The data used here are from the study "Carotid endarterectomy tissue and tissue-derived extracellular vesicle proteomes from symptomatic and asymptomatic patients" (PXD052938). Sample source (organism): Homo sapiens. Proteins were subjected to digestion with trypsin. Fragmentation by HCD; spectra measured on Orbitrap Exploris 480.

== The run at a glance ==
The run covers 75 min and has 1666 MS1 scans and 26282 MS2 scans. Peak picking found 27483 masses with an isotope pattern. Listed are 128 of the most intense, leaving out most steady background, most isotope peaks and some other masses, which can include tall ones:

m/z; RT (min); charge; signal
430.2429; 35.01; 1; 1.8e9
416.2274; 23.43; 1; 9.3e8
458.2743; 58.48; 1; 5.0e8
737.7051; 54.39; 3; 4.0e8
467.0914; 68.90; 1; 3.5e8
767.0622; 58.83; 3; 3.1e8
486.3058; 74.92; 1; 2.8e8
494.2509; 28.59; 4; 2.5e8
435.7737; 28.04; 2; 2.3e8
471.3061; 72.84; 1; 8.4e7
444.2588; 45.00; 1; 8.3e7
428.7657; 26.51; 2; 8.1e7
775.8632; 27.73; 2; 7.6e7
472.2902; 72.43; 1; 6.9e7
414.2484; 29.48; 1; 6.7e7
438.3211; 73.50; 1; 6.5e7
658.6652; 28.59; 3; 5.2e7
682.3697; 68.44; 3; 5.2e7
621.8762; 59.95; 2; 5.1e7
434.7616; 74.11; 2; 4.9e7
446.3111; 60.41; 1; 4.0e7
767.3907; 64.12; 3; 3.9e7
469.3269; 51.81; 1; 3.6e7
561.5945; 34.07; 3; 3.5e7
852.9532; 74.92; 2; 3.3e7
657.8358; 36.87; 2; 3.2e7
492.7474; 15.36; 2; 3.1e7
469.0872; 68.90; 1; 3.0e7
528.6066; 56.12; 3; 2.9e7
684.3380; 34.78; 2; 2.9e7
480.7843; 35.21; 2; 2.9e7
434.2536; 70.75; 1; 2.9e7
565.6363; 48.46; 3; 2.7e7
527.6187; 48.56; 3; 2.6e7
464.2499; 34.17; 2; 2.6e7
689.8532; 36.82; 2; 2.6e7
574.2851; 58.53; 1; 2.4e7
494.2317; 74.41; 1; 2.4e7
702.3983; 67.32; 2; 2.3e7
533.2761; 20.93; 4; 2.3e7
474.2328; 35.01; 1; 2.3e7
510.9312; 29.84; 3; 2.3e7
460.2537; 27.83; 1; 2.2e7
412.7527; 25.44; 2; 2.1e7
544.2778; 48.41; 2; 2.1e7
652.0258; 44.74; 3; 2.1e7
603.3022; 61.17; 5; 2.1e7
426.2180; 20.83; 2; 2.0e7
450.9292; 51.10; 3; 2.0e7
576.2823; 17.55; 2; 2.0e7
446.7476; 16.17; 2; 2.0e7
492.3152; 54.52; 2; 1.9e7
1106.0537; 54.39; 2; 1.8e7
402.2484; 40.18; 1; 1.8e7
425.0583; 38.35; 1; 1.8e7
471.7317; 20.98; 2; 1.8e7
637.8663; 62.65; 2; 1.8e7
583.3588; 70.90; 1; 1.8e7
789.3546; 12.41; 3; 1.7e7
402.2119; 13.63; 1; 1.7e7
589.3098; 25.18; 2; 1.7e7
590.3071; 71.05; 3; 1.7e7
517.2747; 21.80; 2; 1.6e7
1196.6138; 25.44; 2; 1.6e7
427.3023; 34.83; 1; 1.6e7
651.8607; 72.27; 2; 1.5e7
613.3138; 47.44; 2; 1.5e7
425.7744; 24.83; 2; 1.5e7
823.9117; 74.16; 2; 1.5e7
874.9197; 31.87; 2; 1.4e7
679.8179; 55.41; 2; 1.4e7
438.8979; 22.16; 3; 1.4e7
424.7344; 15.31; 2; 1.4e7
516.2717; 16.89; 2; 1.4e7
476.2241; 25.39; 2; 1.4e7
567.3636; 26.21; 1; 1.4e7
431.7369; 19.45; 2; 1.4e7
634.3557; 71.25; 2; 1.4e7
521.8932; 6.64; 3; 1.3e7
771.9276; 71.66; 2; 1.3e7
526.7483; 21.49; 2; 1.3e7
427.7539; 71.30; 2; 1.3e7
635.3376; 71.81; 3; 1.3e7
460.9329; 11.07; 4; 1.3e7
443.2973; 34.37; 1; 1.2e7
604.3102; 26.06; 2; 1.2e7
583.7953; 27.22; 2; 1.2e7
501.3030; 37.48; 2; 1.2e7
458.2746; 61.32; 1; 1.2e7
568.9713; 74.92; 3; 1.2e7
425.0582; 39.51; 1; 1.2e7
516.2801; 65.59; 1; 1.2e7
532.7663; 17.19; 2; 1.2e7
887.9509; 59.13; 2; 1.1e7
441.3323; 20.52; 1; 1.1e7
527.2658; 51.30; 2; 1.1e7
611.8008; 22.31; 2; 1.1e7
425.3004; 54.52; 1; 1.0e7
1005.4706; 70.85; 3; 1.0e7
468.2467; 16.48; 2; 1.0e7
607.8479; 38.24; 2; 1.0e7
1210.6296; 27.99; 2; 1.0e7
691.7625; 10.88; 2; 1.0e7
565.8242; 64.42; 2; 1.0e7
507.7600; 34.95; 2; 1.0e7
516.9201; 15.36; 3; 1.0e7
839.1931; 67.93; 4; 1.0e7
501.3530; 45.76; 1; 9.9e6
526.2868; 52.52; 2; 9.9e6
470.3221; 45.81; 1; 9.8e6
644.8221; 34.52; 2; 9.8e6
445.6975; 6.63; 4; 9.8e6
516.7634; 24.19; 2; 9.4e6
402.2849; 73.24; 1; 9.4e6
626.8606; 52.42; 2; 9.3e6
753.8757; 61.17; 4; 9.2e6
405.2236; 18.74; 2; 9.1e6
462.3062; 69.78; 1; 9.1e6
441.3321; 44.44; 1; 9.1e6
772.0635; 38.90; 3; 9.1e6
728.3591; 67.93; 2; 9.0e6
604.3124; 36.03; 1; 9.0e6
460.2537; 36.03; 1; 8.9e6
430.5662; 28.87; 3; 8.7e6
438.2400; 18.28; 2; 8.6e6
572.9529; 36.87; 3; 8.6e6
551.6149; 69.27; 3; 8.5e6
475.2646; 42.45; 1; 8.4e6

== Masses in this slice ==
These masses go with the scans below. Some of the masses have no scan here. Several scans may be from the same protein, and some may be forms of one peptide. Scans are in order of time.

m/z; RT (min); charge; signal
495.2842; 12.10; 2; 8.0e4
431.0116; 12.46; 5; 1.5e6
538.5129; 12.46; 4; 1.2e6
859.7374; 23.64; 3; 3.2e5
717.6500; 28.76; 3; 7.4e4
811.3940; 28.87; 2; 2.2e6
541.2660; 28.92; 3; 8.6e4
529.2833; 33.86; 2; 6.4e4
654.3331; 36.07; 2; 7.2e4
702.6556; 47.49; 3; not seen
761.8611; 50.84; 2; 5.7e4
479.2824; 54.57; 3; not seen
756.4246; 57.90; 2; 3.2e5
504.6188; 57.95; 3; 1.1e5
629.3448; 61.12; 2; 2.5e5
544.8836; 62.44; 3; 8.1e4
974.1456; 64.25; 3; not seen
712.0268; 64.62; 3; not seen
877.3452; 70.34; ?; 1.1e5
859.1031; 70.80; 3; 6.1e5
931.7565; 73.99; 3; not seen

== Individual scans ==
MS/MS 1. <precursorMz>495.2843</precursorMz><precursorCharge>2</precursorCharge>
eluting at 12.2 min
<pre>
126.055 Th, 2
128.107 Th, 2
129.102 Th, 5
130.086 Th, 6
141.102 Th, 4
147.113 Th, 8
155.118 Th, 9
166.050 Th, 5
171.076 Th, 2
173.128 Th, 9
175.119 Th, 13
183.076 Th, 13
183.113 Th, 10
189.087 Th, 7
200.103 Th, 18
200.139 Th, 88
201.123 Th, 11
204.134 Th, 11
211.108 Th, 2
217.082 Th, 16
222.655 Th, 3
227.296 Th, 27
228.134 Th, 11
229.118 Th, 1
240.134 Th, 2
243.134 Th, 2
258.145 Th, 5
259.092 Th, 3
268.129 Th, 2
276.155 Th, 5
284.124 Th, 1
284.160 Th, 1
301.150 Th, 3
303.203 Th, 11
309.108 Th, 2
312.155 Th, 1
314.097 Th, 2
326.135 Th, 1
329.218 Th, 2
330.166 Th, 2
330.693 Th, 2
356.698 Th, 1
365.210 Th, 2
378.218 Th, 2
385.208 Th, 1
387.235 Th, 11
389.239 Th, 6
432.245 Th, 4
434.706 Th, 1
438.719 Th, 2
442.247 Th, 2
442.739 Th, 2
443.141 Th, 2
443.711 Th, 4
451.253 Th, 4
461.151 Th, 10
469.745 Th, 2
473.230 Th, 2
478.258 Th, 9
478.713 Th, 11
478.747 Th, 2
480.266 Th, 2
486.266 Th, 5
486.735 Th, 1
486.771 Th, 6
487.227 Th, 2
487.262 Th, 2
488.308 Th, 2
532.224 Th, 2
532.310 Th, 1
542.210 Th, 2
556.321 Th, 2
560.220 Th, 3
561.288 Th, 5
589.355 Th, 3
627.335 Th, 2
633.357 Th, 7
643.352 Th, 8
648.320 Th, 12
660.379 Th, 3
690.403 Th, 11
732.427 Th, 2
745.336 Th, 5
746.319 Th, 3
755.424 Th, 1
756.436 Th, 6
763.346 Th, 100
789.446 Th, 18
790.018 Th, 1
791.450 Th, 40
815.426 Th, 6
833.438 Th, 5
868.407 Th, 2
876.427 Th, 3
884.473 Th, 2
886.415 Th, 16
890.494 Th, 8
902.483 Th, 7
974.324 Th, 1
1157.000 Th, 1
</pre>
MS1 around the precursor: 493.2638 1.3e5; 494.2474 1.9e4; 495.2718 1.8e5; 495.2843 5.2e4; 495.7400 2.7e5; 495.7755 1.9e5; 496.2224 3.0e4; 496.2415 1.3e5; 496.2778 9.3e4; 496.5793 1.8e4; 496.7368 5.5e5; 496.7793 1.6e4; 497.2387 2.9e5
Fragment annotation:
789.446,y8
201.123,b2
303.203,y3
183.113,b2-H2O
173.128,a2
890.494,y9
147.113,y1
633.357,y6
130.086,y1-NH3
486.771,parent-NH3++
129.102,y1-H2O
258.145,b3
240.134,b3-H2O
732.427,y7
532.310,y5
Sequence: VTGVTTQGVK (good)
Source protein: Coagulation factor VIII (F8, P00451)
Probably co-isolated: AQTTTVLEK/2 at m/z 495.78, with b2 200.103, y2 276.155, b3 301.150, y3 389.239, y4 488.308, y5 589.355, y6 690.403, y7 791.450

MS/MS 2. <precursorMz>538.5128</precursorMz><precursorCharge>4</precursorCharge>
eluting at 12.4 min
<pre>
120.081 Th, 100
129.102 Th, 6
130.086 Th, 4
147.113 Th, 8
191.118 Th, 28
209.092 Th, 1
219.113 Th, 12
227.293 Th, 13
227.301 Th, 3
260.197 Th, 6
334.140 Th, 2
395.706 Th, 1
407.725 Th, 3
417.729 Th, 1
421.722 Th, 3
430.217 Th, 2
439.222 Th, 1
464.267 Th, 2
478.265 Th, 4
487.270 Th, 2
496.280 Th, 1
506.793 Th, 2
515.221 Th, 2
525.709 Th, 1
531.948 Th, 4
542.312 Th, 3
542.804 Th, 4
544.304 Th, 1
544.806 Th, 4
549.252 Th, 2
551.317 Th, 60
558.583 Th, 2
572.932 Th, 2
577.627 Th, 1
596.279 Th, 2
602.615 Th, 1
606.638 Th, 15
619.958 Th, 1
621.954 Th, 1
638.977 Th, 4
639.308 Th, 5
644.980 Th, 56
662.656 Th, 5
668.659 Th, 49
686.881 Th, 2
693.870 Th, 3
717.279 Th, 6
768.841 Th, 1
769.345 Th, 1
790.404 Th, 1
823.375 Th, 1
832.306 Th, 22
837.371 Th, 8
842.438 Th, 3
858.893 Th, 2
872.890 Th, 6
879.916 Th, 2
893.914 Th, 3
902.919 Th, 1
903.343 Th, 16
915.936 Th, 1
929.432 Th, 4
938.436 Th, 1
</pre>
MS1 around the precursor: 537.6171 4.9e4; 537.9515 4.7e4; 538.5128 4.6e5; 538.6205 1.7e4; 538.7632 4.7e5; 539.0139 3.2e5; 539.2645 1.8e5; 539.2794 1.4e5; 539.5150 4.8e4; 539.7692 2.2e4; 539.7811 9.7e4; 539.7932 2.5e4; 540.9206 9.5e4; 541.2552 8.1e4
Fragment annotation:
120.081,imm(F)
551.317,y9++
644.980,y16+++
668.659,y17+++
191.118,a2
606.638,y15+++
219.113,b2
147.113,y1
260.197,y2
129.102,y1-H2O
130.086,y1-NH3
542.804,y9-NH3++
542.312,y9-H2O++
686.881,y11++
515.221,internal-DQDR
334.140,b3
577.627,y14+++
769.345,b13-NH3++ isotope
525.709,b9++
768.841,b13-NH3++
Sequence: FADSDQDRDPHRLNSHLK (good)
Source protein: Caveolin-2 (CAV2, P51636)

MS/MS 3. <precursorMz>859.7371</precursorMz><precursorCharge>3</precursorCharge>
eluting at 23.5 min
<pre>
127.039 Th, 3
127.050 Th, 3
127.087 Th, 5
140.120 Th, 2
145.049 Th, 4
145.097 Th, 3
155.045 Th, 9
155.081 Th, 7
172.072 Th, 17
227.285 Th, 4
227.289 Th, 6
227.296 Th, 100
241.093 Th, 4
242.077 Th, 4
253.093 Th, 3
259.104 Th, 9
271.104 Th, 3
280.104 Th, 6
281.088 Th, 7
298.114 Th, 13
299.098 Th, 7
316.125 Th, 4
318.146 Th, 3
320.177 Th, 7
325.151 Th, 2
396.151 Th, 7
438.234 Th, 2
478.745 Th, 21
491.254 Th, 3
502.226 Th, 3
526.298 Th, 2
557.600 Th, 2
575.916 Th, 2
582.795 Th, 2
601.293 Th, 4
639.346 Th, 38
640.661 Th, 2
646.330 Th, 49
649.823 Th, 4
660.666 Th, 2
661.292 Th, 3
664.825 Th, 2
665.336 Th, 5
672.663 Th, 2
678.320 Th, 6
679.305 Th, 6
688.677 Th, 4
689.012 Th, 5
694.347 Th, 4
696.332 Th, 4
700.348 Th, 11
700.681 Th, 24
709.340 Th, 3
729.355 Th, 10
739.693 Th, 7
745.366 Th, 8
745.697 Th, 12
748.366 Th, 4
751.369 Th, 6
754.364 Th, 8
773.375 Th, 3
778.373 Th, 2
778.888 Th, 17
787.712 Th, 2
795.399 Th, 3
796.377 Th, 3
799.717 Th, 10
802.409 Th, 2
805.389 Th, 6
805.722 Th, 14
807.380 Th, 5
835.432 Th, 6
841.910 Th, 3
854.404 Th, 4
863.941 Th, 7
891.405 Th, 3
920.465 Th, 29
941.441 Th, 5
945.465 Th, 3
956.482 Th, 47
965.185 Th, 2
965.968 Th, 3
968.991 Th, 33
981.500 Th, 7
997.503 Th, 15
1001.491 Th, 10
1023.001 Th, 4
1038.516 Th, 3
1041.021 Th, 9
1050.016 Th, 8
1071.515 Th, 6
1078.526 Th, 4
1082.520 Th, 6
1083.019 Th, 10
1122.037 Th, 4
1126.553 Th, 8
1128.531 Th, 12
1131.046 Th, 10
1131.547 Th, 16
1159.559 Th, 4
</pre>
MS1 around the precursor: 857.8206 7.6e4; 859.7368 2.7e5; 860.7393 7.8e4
Fragment annotation:
639.346,b7
172.072,b2
1131.547,y19++
298.114,b4-H2O
1128.531,b21++
1083.019,y18++
155.045,b2-NH3
299.098,b4-NH3
396.151,b5-NH3
678.320,b13++
1078.526,b11-NH3
316.125,b4
Sequence: NGGSPIIGYHVEMCPVGTEKWM[Oxidation]R (speculative) / NGGSPIIGYHVEM[Oxidation]CPVGTEKWMR (speculative)
Source protein: Titin (TTN, Q8WZ42), if the peptide is right

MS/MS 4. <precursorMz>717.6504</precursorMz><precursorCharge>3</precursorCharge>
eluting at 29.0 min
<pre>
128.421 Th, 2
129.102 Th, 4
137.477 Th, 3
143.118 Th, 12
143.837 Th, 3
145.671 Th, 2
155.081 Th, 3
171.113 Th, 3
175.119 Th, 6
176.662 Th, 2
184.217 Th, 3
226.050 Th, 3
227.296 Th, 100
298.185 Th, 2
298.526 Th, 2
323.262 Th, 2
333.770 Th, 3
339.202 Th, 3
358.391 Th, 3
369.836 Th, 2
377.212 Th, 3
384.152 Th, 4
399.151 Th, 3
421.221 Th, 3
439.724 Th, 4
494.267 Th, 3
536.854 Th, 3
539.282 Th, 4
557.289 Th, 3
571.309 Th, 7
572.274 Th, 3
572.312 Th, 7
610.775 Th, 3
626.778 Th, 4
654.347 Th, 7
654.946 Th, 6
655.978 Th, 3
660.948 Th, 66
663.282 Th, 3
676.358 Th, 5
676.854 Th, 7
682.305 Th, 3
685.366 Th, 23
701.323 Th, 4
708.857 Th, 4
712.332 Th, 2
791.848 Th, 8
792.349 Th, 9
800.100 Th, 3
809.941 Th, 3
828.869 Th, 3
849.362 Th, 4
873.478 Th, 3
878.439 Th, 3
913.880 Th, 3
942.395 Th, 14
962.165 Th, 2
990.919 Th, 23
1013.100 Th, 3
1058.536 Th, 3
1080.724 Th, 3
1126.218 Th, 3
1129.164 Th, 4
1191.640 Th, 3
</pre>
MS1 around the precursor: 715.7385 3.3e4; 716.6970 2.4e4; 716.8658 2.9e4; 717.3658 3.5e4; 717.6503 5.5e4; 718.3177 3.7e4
Fragment annotation:
660.948,y19+++
990.919,y19++
942.395,y18++
143.118,a2
792.349,y15++ isotope
791.848,y15++
175.119,y1
849.362,y16++
701.323,y7
913.880,y17++
171.113,b2
572.274,y6
Sequence: GIPGEDGYRGYP[Oxidation]GDEGGPGER (speculative)
Source protein: Collagen alpha-3(VI) chain (COL6A3, P12111), if the peptide is right

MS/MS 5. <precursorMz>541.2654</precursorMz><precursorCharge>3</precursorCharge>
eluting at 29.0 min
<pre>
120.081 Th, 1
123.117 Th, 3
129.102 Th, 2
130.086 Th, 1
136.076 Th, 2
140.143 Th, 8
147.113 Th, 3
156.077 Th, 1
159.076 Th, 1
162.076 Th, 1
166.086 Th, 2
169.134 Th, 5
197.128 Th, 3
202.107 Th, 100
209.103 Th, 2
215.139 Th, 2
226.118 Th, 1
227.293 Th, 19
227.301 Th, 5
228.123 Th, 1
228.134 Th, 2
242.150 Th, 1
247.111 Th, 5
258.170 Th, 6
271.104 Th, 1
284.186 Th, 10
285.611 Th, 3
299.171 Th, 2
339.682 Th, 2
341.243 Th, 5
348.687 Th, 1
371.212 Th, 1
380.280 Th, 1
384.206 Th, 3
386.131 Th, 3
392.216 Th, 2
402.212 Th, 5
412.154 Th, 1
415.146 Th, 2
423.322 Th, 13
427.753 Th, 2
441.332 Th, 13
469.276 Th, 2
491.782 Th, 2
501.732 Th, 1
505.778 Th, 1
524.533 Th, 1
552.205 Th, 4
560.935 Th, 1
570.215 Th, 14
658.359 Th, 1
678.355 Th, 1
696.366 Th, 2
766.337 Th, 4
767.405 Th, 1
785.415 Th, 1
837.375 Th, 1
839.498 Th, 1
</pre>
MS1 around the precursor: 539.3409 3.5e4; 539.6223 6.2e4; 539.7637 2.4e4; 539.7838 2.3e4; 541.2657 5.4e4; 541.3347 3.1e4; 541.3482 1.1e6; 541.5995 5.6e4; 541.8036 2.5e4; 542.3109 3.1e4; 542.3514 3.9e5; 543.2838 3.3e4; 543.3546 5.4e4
Fragment annotation:
570.215,y5
766.337,y7
552.205,y5-H2O
285.611,y5++
386.131,y3
228.134,b2
299.171,b3
696.366,b8-H2O
469.276,b5
837.375,y8
271.104,y2
156.077,y1
785.415,b9
767.405,b9-H2O
Sequence: VQAAVGTSAAPVPSDN[Deamidated]H (good)
Source protein: Apolipoprotein E (APOE, P02649)

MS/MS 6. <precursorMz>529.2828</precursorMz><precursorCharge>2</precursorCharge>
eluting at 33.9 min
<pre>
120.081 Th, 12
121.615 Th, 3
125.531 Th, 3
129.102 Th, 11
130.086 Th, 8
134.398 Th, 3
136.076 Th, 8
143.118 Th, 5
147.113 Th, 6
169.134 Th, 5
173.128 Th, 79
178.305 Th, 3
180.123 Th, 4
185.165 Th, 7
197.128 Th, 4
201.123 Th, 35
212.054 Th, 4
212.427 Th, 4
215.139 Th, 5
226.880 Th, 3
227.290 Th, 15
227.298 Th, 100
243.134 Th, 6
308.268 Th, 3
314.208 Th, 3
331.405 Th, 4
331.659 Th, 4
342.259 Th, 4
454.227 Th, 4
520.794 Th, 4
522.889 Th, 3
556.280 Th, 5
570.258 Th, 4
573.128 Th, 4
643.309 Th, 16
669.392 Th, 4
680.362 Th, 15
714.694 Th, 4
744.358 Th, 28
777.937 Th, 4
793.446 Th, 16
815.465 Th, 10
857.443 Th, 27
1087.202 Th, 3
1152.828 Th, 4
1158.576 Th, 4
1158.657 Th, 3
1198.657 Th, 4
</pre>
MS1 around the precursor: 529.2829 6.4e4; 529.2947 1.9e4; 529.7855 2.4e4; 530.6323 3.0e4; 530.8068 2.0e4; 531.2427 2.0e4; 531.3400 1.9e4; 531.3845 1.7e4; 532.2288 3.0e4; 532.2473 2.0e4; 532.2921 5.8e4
Fragment annotation:
173.128,a2
201.123,b2
744.358,y6
857.443,y7
643.309,y5
793.446,y7-CH4SO
680.362,y6-CH4SO
129.102,y1-H2O
136.076,imm(Y)
130.086,y1-NH3
147.113,y1
215.139,internal-LT
556.280,y4
197.128,internal-LT-H2O
314.208,b3
Sequence: SLLTSM[Oxidation]YVK (firm)
Source protein: Coagulation factor VIII (F8, P00451)

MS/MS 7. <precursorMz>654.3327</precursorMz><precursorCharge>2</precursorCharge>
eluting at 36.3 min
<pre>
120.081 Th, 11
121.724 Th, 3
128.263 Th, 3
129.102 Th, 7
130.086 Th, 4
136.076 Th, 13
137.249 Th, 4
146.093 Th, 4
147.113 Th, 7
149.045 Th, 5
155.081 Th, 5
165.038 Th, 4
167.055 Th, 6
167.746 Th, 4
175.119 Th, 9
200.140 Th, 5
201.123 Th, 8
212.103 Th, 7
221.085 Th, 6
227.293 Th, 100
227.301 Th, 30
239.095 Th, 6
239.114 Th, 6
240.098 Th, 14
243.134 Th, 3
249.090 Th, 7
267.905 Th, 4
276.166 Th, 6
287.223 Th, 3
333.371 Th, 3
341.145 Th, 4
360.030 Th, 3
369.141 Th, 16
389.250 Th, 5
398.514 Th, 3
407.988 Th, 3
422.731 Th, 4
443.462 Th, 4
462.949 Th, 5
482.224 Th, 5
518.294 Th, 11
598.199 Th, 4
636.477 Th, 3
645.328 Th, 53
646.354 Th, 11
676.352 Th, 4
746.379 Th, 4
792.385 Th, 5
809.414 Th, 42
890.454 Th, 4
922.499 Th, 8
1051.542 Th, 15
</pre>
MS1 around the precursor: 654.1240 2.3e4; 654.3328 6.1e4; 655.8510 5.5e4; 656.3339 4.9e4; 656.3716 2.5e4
Fragment annotation:
645.328,parent-H2O++
809.414,y6
369.141,b3-NH3
1051.542,y8
240.098,b2-NH3
136.076,imm(Y)
518.294,y4
646.354,y5
175.119,y1
922.499,y7
239.114,b2-H2O
276.166,y2
389.250,y3
792.385,y6-NH3
482.224,b4-NH3
243.134,internal-EI
Sequence: QQEIYQELTR (firm)
Source protein: CD209 antigen (CD209, Q9NNX6)

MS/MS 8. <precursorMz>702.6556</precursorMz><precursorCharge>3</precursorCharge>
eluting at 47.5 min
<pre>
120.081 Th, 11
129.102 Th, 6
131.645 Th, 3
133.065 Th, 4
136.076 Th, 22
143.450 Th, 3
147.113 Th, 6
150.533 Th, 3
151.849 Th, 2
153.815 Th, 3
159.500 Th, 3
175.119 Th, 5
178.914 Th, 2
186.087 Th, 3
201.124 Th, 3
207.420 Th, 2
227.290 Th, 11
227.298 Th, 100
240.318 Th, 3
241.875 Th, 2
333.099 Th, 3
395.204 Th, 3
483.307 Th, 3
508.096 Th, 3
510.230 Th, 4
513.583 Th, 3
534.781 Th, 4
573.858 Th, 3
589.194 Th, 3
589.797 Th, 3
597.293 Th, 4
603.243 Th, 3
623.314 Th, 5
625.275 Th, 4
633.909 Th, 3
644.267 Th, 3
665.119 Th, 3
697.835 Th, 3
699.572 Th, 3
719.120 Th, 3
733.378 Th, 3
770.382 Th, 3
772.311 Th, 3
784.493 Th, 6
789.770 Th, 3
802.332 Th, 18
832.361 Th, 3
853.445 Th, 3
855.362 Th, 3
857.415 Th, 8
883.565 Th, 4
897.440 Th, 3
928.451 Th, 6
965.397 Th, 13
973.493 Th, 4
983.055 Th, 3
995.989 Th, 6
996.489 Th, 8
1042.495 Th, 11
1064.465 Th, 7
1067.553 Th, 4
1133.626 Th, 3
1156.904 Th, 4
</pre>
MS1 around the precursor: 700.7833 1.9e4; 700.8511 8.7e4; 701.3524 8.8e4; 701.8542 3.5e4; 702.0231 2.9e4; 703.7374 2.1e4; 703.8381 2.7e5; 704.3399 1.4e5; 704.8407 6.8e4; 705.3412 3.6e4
Fragment annotation:
136.076,imm(Y)
802.332,b7
965.397,b8
1042.495,y9
120.081,imm(F)
857.415,y7
1064.465,b9
928.451,y8
175.119,y1
623.314,y5
510.230,y4
625.275,b11++
395.204,y3
770.382,y6
Sequence: RGEENTDYVNASFIDGYR (firm)
Source protein: Receptor-type tyrosine-protein phosphatase alpha (PTPRA, P18433)

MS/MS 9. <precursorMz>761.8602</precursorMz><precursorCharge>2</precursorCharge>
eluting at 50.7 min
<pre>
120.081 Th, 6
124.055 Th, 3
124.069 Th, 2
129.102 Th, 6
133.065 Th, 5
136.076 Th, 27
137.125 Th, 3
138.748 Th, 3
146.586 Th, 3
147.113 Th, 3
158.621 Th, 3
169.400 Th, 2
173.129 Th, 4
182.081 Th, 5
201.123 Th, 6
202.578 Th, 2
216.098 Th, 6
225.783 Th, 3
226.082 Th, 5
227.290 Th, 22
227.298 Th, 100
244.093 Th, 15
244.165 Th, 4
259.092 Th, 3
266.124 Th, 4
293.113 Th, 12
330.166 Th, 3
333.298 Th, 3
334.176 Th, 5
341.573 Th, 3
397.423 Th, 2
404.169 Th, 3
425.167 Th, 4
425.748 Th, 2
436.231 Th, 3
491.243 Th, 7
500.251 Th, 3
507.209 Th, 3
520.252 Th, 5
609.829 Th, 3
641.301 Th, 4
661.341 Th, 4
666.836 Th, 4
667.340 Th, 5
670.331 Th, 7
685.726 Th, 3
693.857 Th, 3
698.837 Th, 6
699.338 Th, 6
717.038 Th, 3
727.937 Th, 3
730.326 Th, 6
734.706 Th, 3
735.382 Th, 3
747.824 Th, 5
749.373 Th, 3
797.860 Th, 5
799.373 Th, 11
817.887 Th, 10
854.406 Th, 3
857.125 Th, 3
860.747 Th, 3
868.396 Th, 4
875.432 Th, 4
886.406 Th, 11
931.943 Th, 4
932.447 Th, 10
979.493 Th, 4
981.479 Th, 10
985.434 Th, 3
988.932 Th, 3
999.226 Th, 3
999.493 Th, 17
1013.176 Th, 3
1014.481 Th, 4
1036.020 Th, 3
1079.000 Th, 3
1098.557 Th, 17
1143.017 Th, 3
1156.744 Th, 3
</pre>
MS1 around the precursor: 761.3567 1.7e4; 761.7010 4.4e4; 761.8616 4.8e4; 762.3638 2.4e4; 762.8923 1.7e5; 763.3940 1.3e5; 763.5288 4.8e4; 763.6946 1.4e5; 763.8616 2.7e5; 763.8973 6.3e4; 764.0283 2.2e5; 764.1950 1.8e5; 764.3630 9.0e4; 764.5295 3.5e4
Fragment annotation:
136.076,imm(Y)
999.493,b9
1098.557,b10
293.113,y2-H2O
799.373,b7
886.406,b8
981.479,b9-H2O
491.243,b9-H2O++
670.331,b6
120.081,imm(F)
182.081,y1
868.396,b8-H2O
425.167,y3
330.166,internal-ESL
507.209,y4-NH3
500.251,b9++
Sequence: FAHTNVESLVNEY (firm)
Source protein: Protein disulfide-isomerase A3 (PDIA3, P30101)

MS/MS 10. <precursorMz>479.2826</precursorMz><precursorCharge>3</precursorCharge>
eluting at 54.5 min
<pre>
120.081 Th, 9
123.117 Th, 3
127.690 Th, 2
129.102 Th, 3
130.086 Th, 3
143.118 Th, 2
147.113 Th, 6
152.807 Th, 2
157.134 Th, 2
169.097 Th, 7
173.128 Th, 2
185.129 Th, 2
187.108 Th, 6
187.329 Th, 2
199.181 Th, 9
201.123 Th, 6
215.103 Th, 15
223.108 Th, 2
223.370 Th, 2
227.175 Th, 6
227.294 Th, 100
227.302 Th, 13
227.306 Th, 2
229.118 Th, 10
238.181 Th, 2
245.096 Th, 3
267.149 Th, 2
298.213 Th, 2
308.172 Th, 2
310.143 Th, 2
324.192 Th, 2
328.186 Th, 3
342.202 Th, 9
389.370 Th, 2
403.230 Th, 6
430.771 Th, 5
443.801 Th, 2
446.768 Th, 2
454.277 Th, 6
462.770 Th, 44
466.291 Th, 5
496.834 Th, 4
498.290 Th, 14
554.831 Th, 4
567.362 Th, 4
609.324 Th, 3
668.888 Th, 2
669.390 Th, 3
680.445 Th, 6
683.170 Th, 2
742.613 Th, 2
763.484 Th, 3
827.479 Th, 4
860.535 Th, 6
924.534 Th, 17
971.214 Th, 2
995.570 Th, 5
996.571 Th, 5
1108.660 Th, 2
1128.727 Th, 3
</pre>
Fragment annotation:
462.770,y8++
924.534,y8
215.103,b2
498.290,y9++
342.202,internal-DLL
147.113,y1
680.445,y6
860.535,y8-CH4SO
187.108,a2
454.277,y4
996.571,y9 isotope
995.570,y9
466.291,y9-CH4SO++
430.771,y8-CH4SO++
827.479,y7
554.831,y10++
567.362,y5
328.186,b3
129.102,y1-H2O
669.390,y12++ isotope
130.086,y1-NH3
763.484,y7-CH4SO
668.888,y12++
308.172,internal-IHG
298.213,internal-LLA
1108.660,y10
Sequence: VDLLAPM[Oxidation]IIHGIK (firm)
Source protein: Coagulation factor VIII (F8, P00451)

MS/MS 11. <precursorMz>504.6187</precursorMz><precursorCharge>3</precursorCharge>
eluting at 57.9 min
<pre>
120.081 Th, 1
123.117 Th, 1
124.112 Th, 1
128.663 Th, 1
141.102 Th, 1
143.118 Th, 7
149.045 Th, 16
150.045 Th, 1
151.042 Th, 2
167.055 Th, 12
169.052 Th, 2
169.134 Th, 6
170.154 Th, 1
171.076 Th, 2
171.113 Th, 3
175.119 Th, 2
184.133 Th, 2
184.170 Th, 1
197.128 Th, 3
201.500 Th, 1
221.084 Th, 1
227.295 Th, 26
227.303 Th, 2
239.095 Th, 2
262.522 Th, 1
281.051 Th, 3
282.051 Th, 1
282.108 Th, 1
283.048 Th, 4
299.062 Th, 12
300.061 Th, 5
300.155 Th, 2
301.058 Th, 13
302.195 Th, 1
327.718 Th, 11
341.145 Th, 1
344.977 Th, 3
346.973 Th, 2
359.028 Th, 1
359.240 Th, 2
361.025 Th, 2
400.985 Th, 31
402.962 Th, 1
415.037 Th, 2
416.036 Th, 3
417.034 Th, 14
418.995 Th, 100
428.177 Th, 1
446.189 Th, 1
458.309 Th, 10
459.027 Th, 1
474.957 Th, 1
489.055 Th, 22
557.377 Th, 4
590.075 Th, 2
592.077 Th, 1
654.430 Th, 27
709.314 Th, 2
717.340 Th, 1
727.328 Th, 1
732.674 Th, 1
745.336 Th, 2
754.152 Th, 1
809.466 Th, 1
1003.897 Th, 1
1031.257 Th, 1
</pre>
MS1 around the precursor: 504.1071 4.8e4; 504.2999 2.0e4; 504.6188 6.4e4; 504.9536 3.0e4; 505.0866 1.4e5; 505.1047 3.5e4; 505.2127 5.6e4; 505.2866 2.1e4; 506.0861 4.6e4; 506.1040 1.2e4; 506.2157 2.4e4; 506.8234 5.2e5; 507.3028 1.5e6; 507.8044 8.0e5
Fragment annotation:
654.430,y6
327.718,y6++
458.309,y4
143.118,a2
557.377,y5
171.113,b2
745.336,b8
359.240,y3
175.119,y1
300.155,b3
727.328,b8-H2O
717.340,a8
Sequence: GLESTAGEIPVVAIR (firm)
Source protein: Protein disulfide-isomerase A3 (PDIA3, P30101)

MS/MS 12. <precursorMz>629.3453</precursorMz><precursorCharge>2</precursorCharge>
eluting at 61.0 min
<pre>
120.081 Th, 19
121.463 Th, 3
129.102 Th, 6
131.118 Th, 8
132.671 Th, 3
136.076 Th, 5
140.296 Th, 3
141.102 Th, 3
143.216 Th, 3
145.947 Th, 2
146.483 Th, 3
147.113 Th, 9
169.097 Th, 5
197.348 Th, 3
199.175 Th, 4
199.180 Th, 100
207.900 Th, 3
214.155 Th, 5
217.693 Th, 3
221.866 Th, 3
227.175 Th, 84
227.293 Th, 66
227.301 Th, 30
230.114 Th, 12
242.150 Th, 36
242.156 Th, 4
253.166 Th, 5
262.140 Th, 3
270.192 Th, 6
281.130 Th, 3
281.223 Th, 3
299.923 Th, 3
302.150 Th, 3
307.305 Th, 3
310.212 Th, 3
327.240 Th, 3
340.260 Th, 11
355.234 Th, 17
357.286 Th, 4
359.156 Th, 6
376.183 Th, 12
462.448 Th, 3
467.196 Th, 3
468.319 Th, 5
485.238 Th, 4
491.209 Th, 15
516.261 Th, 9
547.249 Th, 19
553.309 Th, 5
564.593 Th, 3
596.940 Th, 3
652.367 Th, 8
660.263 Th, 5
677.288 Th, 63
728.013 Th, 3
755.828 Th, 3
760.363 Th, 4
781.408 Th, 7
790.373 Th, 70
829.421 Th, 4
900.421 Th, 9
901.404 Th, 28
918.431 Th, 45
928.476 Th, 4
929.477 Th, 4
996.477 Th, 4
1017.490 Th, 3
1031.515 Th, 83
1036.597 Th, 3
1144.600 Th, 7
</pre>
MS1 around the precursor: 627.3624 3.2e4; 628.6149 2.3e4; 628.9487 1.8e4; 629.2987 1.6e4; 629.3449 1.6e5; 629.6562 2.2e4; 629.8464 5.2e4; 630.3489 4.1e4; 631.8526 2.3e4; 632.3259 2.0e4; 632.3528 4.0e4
Fragment annotation:
199.180,a2
227.175,b2
1031.515,y8
790.373,y6
677.288,y5
918.431,y7
242.150,internal-IQ
901.404,y7-NH3
355.234,internal-IIQ
491.209,y4
376.183,y3
340.260,b3
516.261,y8++
147.113,y1
900.421,y7-H2O
1144.600,y9
129.102,y1-H2O
359.156,y3-NH3
214.155,internal-IQ-CO
660.263,y5-NH3
468.319,b4
262.140,y2
Sequence: LIIQIWDNDK (firm)
Source protein: Myoferlin (MYOF, Q9NZM1)

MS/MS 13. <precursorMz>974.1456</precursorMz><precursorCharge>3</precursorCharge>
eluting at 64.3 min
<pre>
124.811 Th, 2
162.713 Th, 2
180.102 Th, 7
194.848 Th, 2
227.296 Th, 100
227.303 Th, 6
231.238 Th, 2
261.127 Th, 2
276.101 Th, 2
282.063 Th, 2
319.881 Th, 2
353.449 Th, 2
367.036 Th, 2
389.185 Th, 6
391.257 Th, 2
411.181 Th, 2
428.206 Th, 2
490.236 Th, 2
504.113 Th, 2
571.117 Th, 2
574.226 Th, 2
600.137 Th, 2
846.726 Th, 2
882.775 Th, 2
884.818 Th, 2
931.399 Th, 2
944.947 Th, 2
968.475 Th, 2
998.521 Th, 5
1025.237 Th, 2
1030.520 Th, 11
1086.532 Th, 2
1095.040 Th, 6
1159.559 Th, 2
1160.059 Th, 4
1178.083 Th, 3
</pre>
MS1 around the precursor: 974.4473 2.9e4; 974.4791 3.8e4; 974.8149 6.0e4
Fragment annotation:
1030.520,y17++
1095.040,y18++
389.185,b3
1160.059,y19++ isotope
1159.559,y19++
261.127,b2
968.475,parent-NH3+++
Sequence: LM[Oxidation]QLTEEPQNSM[Dioxidation]PDIIIWMIRGEK (speculative) / LM[Oxidation]QLTEEPQNSMPDIIIWM[Dioxidation]IRGEK (speculative) / LM[Oxidation]QLTEEPQNSMPDIIIW[Dioxidation]MIRGEK (speculative)
Source protein: Myoferlin (MYOF, Q9NZM1), if the peptide is right

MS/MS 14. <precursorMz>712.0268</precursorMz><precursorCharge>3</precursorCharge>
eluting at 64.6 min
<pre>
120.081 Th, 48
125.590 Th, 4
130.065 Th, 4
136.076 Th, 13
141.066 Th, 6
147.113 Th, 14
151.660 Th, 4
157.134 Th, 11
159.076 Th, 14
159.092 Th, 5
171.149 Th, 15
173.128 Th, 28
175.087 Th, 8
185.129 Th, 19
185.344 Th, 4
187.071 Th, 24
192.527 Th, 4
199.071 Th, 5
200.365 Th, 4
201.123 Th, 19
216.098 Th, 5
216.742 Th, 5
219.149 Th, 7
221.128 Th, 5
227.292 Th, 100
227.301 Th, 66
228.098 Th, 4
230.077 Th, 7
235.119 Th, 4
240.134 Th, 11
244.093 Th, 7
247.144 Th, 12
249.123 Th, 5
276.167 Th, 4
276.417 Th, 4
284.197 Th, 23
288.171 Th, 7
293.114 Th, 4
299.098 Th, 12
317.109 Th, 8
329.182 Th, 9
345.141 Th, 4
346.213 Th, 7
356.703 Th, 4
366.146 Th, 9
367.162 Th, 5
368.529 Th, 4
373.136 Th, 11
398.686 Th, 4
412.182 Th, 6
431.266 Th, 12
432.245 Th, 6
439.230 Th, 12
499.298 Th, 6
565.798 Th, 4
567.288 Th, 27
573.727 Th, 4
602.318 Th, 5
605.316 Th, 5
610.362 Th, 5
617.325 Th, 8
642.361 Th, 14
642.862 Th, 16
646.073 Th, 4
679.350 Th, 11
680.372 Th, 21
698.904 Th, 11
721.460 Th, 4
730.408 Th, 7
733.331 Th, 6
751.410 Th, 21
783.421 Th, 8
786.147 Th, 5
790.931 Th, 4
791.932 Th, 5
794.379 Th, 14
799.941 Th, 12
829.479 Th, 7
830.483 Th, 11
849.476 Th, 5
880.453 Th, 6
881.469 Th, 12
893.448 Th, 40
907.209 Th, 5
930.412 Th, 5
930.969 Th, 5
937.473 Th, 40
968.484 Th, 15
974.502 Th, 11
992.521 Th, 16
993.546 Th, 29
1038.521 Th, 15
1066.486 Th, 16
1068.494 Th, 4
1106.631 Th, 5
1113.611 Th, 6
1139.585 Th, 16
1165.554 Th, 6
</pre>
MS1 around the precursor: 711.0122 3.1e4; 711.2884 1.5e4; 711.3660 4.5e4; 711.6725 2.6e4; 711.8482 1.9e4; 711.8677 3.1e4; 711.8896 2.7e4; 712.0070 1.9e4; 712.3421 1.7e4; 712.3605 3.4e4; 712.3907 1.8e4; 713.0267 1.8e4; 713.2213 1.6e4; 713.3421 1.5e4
Fragment annotation:
937.473,y15-NH3++
187.071,b2
642.862,y11++ isotope
147.113,y1
159.076,a2
642.361,y11++
136.076,imm(Y)
799.941,y13++
881.469,y14++
373.136,b4
974.502,y16++
698.904,y12++
244.093,b3
1113.611,y9
159.092,imm(W)
849.476,y14-CH4SO++
610.362,y11-CH4SO++
216.098,a3
790.931,y13-H2O++
345.141,a4
Sequence: ADGEYW[Oxidation]LGLQNM[Oxidation]HLLTLK (tentative)
Source protein: Microfibril-associated glycoprotein 4 (MFAP4, P55083), if the peptide is right

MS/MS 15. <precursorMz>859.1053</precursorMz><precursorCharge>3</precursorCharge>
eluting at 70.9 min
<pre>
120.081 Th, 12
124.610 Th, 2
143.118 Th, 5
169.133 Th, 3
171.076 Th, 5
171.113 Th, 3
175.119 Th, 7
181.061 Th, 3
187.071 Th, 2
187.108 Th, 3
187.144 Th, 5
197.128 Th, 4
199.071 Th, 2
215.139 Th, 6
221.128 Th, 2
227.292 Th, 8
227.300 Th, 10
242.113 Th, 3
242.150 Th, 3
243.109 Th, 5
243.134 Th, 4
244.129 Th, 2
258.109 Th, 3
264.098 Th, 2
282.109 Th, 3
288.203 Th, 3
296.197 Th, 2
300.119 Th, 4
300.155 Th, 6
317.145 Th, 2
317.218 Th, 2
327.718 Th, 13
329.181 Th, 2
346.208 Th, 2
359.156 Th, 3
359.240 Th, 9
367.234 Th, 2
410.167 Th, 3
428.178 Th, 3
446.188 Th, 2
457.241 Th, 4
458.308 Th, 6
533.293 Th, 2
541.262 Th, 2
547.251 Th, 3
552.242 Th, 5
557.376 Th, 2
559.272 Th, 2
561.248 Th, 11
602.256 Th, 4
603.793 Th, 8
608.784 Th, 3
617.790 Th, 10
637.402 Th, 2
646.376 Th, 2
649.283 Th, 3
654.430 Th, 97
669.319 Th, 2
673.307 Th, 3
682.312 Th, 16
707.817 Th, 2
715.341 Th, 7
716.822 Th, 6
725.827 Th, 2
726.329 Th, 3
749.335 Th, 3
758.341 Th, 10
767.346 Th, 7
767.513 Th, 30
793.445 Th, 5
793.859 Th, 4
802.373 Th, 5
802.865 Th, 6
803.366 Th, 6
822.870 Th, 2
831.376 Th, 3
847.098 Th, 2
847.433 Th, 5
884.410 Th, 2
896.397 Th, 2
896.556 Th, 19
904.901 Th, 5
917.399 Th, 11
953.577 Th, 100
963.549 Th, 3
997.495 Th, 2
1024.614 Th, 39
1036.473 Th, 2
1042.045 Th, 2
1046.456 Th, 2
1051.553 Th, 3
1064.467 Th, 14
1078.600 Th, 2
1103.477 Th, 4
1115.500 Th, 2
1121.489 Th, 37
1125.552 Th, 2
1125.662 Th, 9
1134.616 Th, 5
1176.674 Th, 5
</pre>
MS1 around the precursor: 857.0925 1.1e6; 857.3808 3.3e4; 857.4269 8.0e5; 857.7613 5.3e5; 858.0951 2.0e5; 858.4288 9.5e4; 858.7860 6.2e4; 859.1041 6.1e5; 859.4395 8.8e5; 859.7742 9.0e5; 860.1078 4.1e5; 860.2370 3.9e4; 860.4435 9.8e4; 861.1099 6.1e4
Against scan 11, this peptide measures about 1063.46 Da heavier. Shared peaks include that scan's y1, y3, y4, y5, y6 and y6++.
Fragment annotation:
953.577,y9
654.430,y6
1024.614,y10
1121.489,b10
767.513,y7
896.556,y8
682.312,b12++
1064.467,b9
327.718,y6++
120.081,imm(F)
917.399,b8
561.248,b10++
617.790,b11++
359.240,y3
1125.662,y11
715.341,b6
767.346,b14-H2O++
175.119,y1
803.366,b15-H2O++ isotope
716.822,b13-H2O++
300.155,internal-GLE
458.308,y4
802.865,b15-H2O++
552.242,b10-H2O++
143.118,internal-GL-CO
904.901,b17++
802.373,b7
243.134,internal-EL
602.256,b5
197.128,internal-PV
1103.477,b10-H2O
169.133,internal-PV-CO
608.784,b11-H2O++
288.203,y2
726.329,b13++ isotope
171.113,internal-GL
831.376,b16-H2O++
673.307,b12-H2O++
258.109,internal-AGE
359.156,internal-TAGE
296.197,internal-PVV
725.827,b13++
1036.473,a9
367.234,internal-PVVA
557.376,y5
221.128,a2
637.402,y6-NH3
317.145,internal-STAG
187.071,internal-GE
1046.456,b9-H2O
Sequence: TFSHELSDFGLESTAGEIPVVAIR (firm)
Source protein: Protein disulfide-isomerase A3 (PDIA3, P30101)
Probably co-isolated: TLNQPDSQLQLTTGNGLFLSEGLK/3 at m/z 858.78, with b2 215.139, y3 317.218, b3 329.181, b4 457.241, y5 533.293, y6 646.376, b6 669.319, y7 793.445, b8 884.410, y9 963.549, b9 997.495, b10 1125.552, y11 1134.616

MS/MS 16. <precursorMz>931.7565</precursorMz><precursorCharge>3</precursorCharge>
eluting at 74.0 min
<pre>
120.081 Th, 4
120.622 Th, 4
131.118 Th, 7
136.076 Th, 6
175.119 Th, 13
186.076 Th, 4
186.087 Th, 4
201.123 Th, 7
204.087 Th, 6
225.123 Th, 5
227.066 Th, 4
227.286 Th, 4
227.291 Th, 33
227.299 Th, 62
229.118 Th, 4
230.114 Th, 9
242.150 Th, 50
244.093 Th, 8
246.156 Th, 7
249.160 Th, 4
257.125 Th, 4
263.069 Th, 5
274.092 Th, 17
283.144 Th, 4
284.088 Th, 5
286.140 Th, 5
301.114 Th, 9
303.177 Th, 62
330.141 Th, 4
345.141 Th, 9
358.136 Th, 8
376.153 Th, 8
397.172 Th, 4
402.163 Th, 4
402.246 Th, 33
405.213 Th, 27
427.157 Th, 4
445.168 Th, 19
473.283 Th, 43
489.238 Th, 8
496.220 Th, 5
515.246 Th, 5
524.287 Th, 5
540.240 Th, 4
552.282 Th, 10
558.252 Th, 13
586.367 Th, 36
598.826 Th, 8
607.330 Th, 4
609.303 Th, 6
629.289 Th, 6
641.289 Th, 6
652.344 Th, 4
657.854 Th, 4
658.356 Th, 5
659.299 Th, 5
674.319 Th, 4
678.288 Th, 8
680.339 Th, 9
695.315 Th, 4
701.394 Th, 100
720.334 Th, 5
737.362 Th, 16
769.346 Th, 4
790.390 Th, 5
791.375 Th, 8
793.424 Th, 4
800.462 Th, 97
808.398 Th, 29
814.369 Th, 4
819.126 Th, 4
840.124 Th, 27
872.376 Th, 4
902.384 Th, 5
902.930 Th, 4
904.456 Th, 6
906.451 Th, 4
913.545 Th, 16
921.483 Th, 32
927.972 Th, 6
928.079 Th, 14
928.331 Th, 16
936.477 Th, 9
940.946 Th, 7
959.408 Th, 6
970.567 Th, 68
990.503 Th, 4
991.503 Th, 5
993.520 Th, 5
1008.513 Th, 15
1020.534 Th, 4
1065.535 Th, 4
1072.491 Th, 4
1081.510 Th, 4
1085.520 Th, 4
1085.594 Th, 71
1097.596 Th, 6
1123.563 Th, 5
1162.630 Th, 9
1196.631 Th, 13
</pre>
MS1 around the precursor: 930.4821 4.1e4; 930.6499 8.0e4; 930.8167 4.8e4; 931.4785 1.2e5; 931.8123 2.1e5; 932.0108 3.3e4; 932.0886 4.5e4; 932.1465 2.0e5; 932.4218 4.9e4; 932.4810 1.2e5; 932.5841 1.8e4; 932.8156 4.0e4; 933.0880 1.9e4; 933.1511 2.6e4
Fragment annotation: none
Sequence: unknown
Several fragments fit a peptide of similar m/z: LQYFGQALSGGQDLTQDGLVDLAVGAR/3 at m/z 931.48, with y1 175.119, b2 242.150, y2 246.156, y3 303.177, y4 402.246, b3 405.213, y5 473.283, b4 552.282, y6 586.367, b5 609.303, y7 701.394, b6 737.362, y8 800.462, b7 808.398, y9 913.545, b8 921.483, y10 970.567, b9 1008.513, b10 1065.535, y11 1085.594

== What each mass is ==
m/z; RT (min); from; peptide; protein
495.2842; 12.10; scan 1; VTGVTTQGVK; F8
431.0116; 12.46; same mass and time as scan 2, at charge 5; FADSDQDRDPHRLNSHLK; CAV2
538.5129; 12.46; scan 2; FADSDQDRDPHRLNSHLK; CAV2
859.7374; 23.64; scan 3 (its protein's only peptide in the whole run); NGGSPIIGYHVEMCPVGTEKWM[Oxidation]R (only a guess); TTN, if the peptide is right (rests on one peptide)
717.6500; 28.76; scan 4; GIPGEDGYRGYP[Oxidation]GDEGGPGER (only a guess); COL6A3, if the peptide is right
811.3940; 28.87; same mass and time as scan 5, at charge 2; VQAAVGTSAAPVPSDN[Deamidated]H; APOE
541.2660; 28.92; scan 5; VQAAVGTSAAPVPSDN[Deamidated]H; APOE
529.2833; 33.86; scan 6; SLLTSM[Oxidation]YVK; F8
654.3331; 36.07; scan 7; QQEIYQELTR; CD209
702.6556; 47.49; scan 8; RGEENTDYVNASFIDGYR; PTPRA
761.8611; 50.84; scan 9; FAHTNVESLVNEY; PDIA3
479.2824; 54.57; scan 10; VDLLAPM[Oxidation]IIHGIK; F8
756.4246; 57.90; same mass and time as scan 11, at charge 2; GLESTAGEIPVVAIR; PDIA3
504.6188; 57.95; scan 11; GLESTAGEIPVVAIR; PDIA3
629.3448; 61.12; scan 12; LIIQIWDNDK; MYOF
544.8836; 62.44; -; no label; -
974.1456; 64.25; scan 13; LM[Oxidation]QLTEEPQNSM[Dioxidation]PDIIIWMIRGEK (only a guess); MYOF, if the peptide is right
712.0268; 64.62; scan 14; ADGEYW[Oxidation]LGLQNM[Oxidation]HLLTLK (only a guess); MFAP4, if the peptide is right
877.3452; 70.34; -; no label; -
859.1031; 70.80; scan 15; TFSHELSDFGLESTAGEIPVVAIR; PDIA3
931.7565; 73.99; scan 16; no label; -

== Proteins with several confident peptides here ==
- Scans 1, 6 and 10: 3 peptides of Coagulation factor VIII (F8, P00451). These scans cover residues 2092-2104 and 2259-2277 of its 2351 residues.
- Scans 9, 11 and 15: 3 peptides of Protein disulfide-isomerase A3 (PDIA3, P30101). These scans cover residues 184-196 and 306-329 of its 505 residues.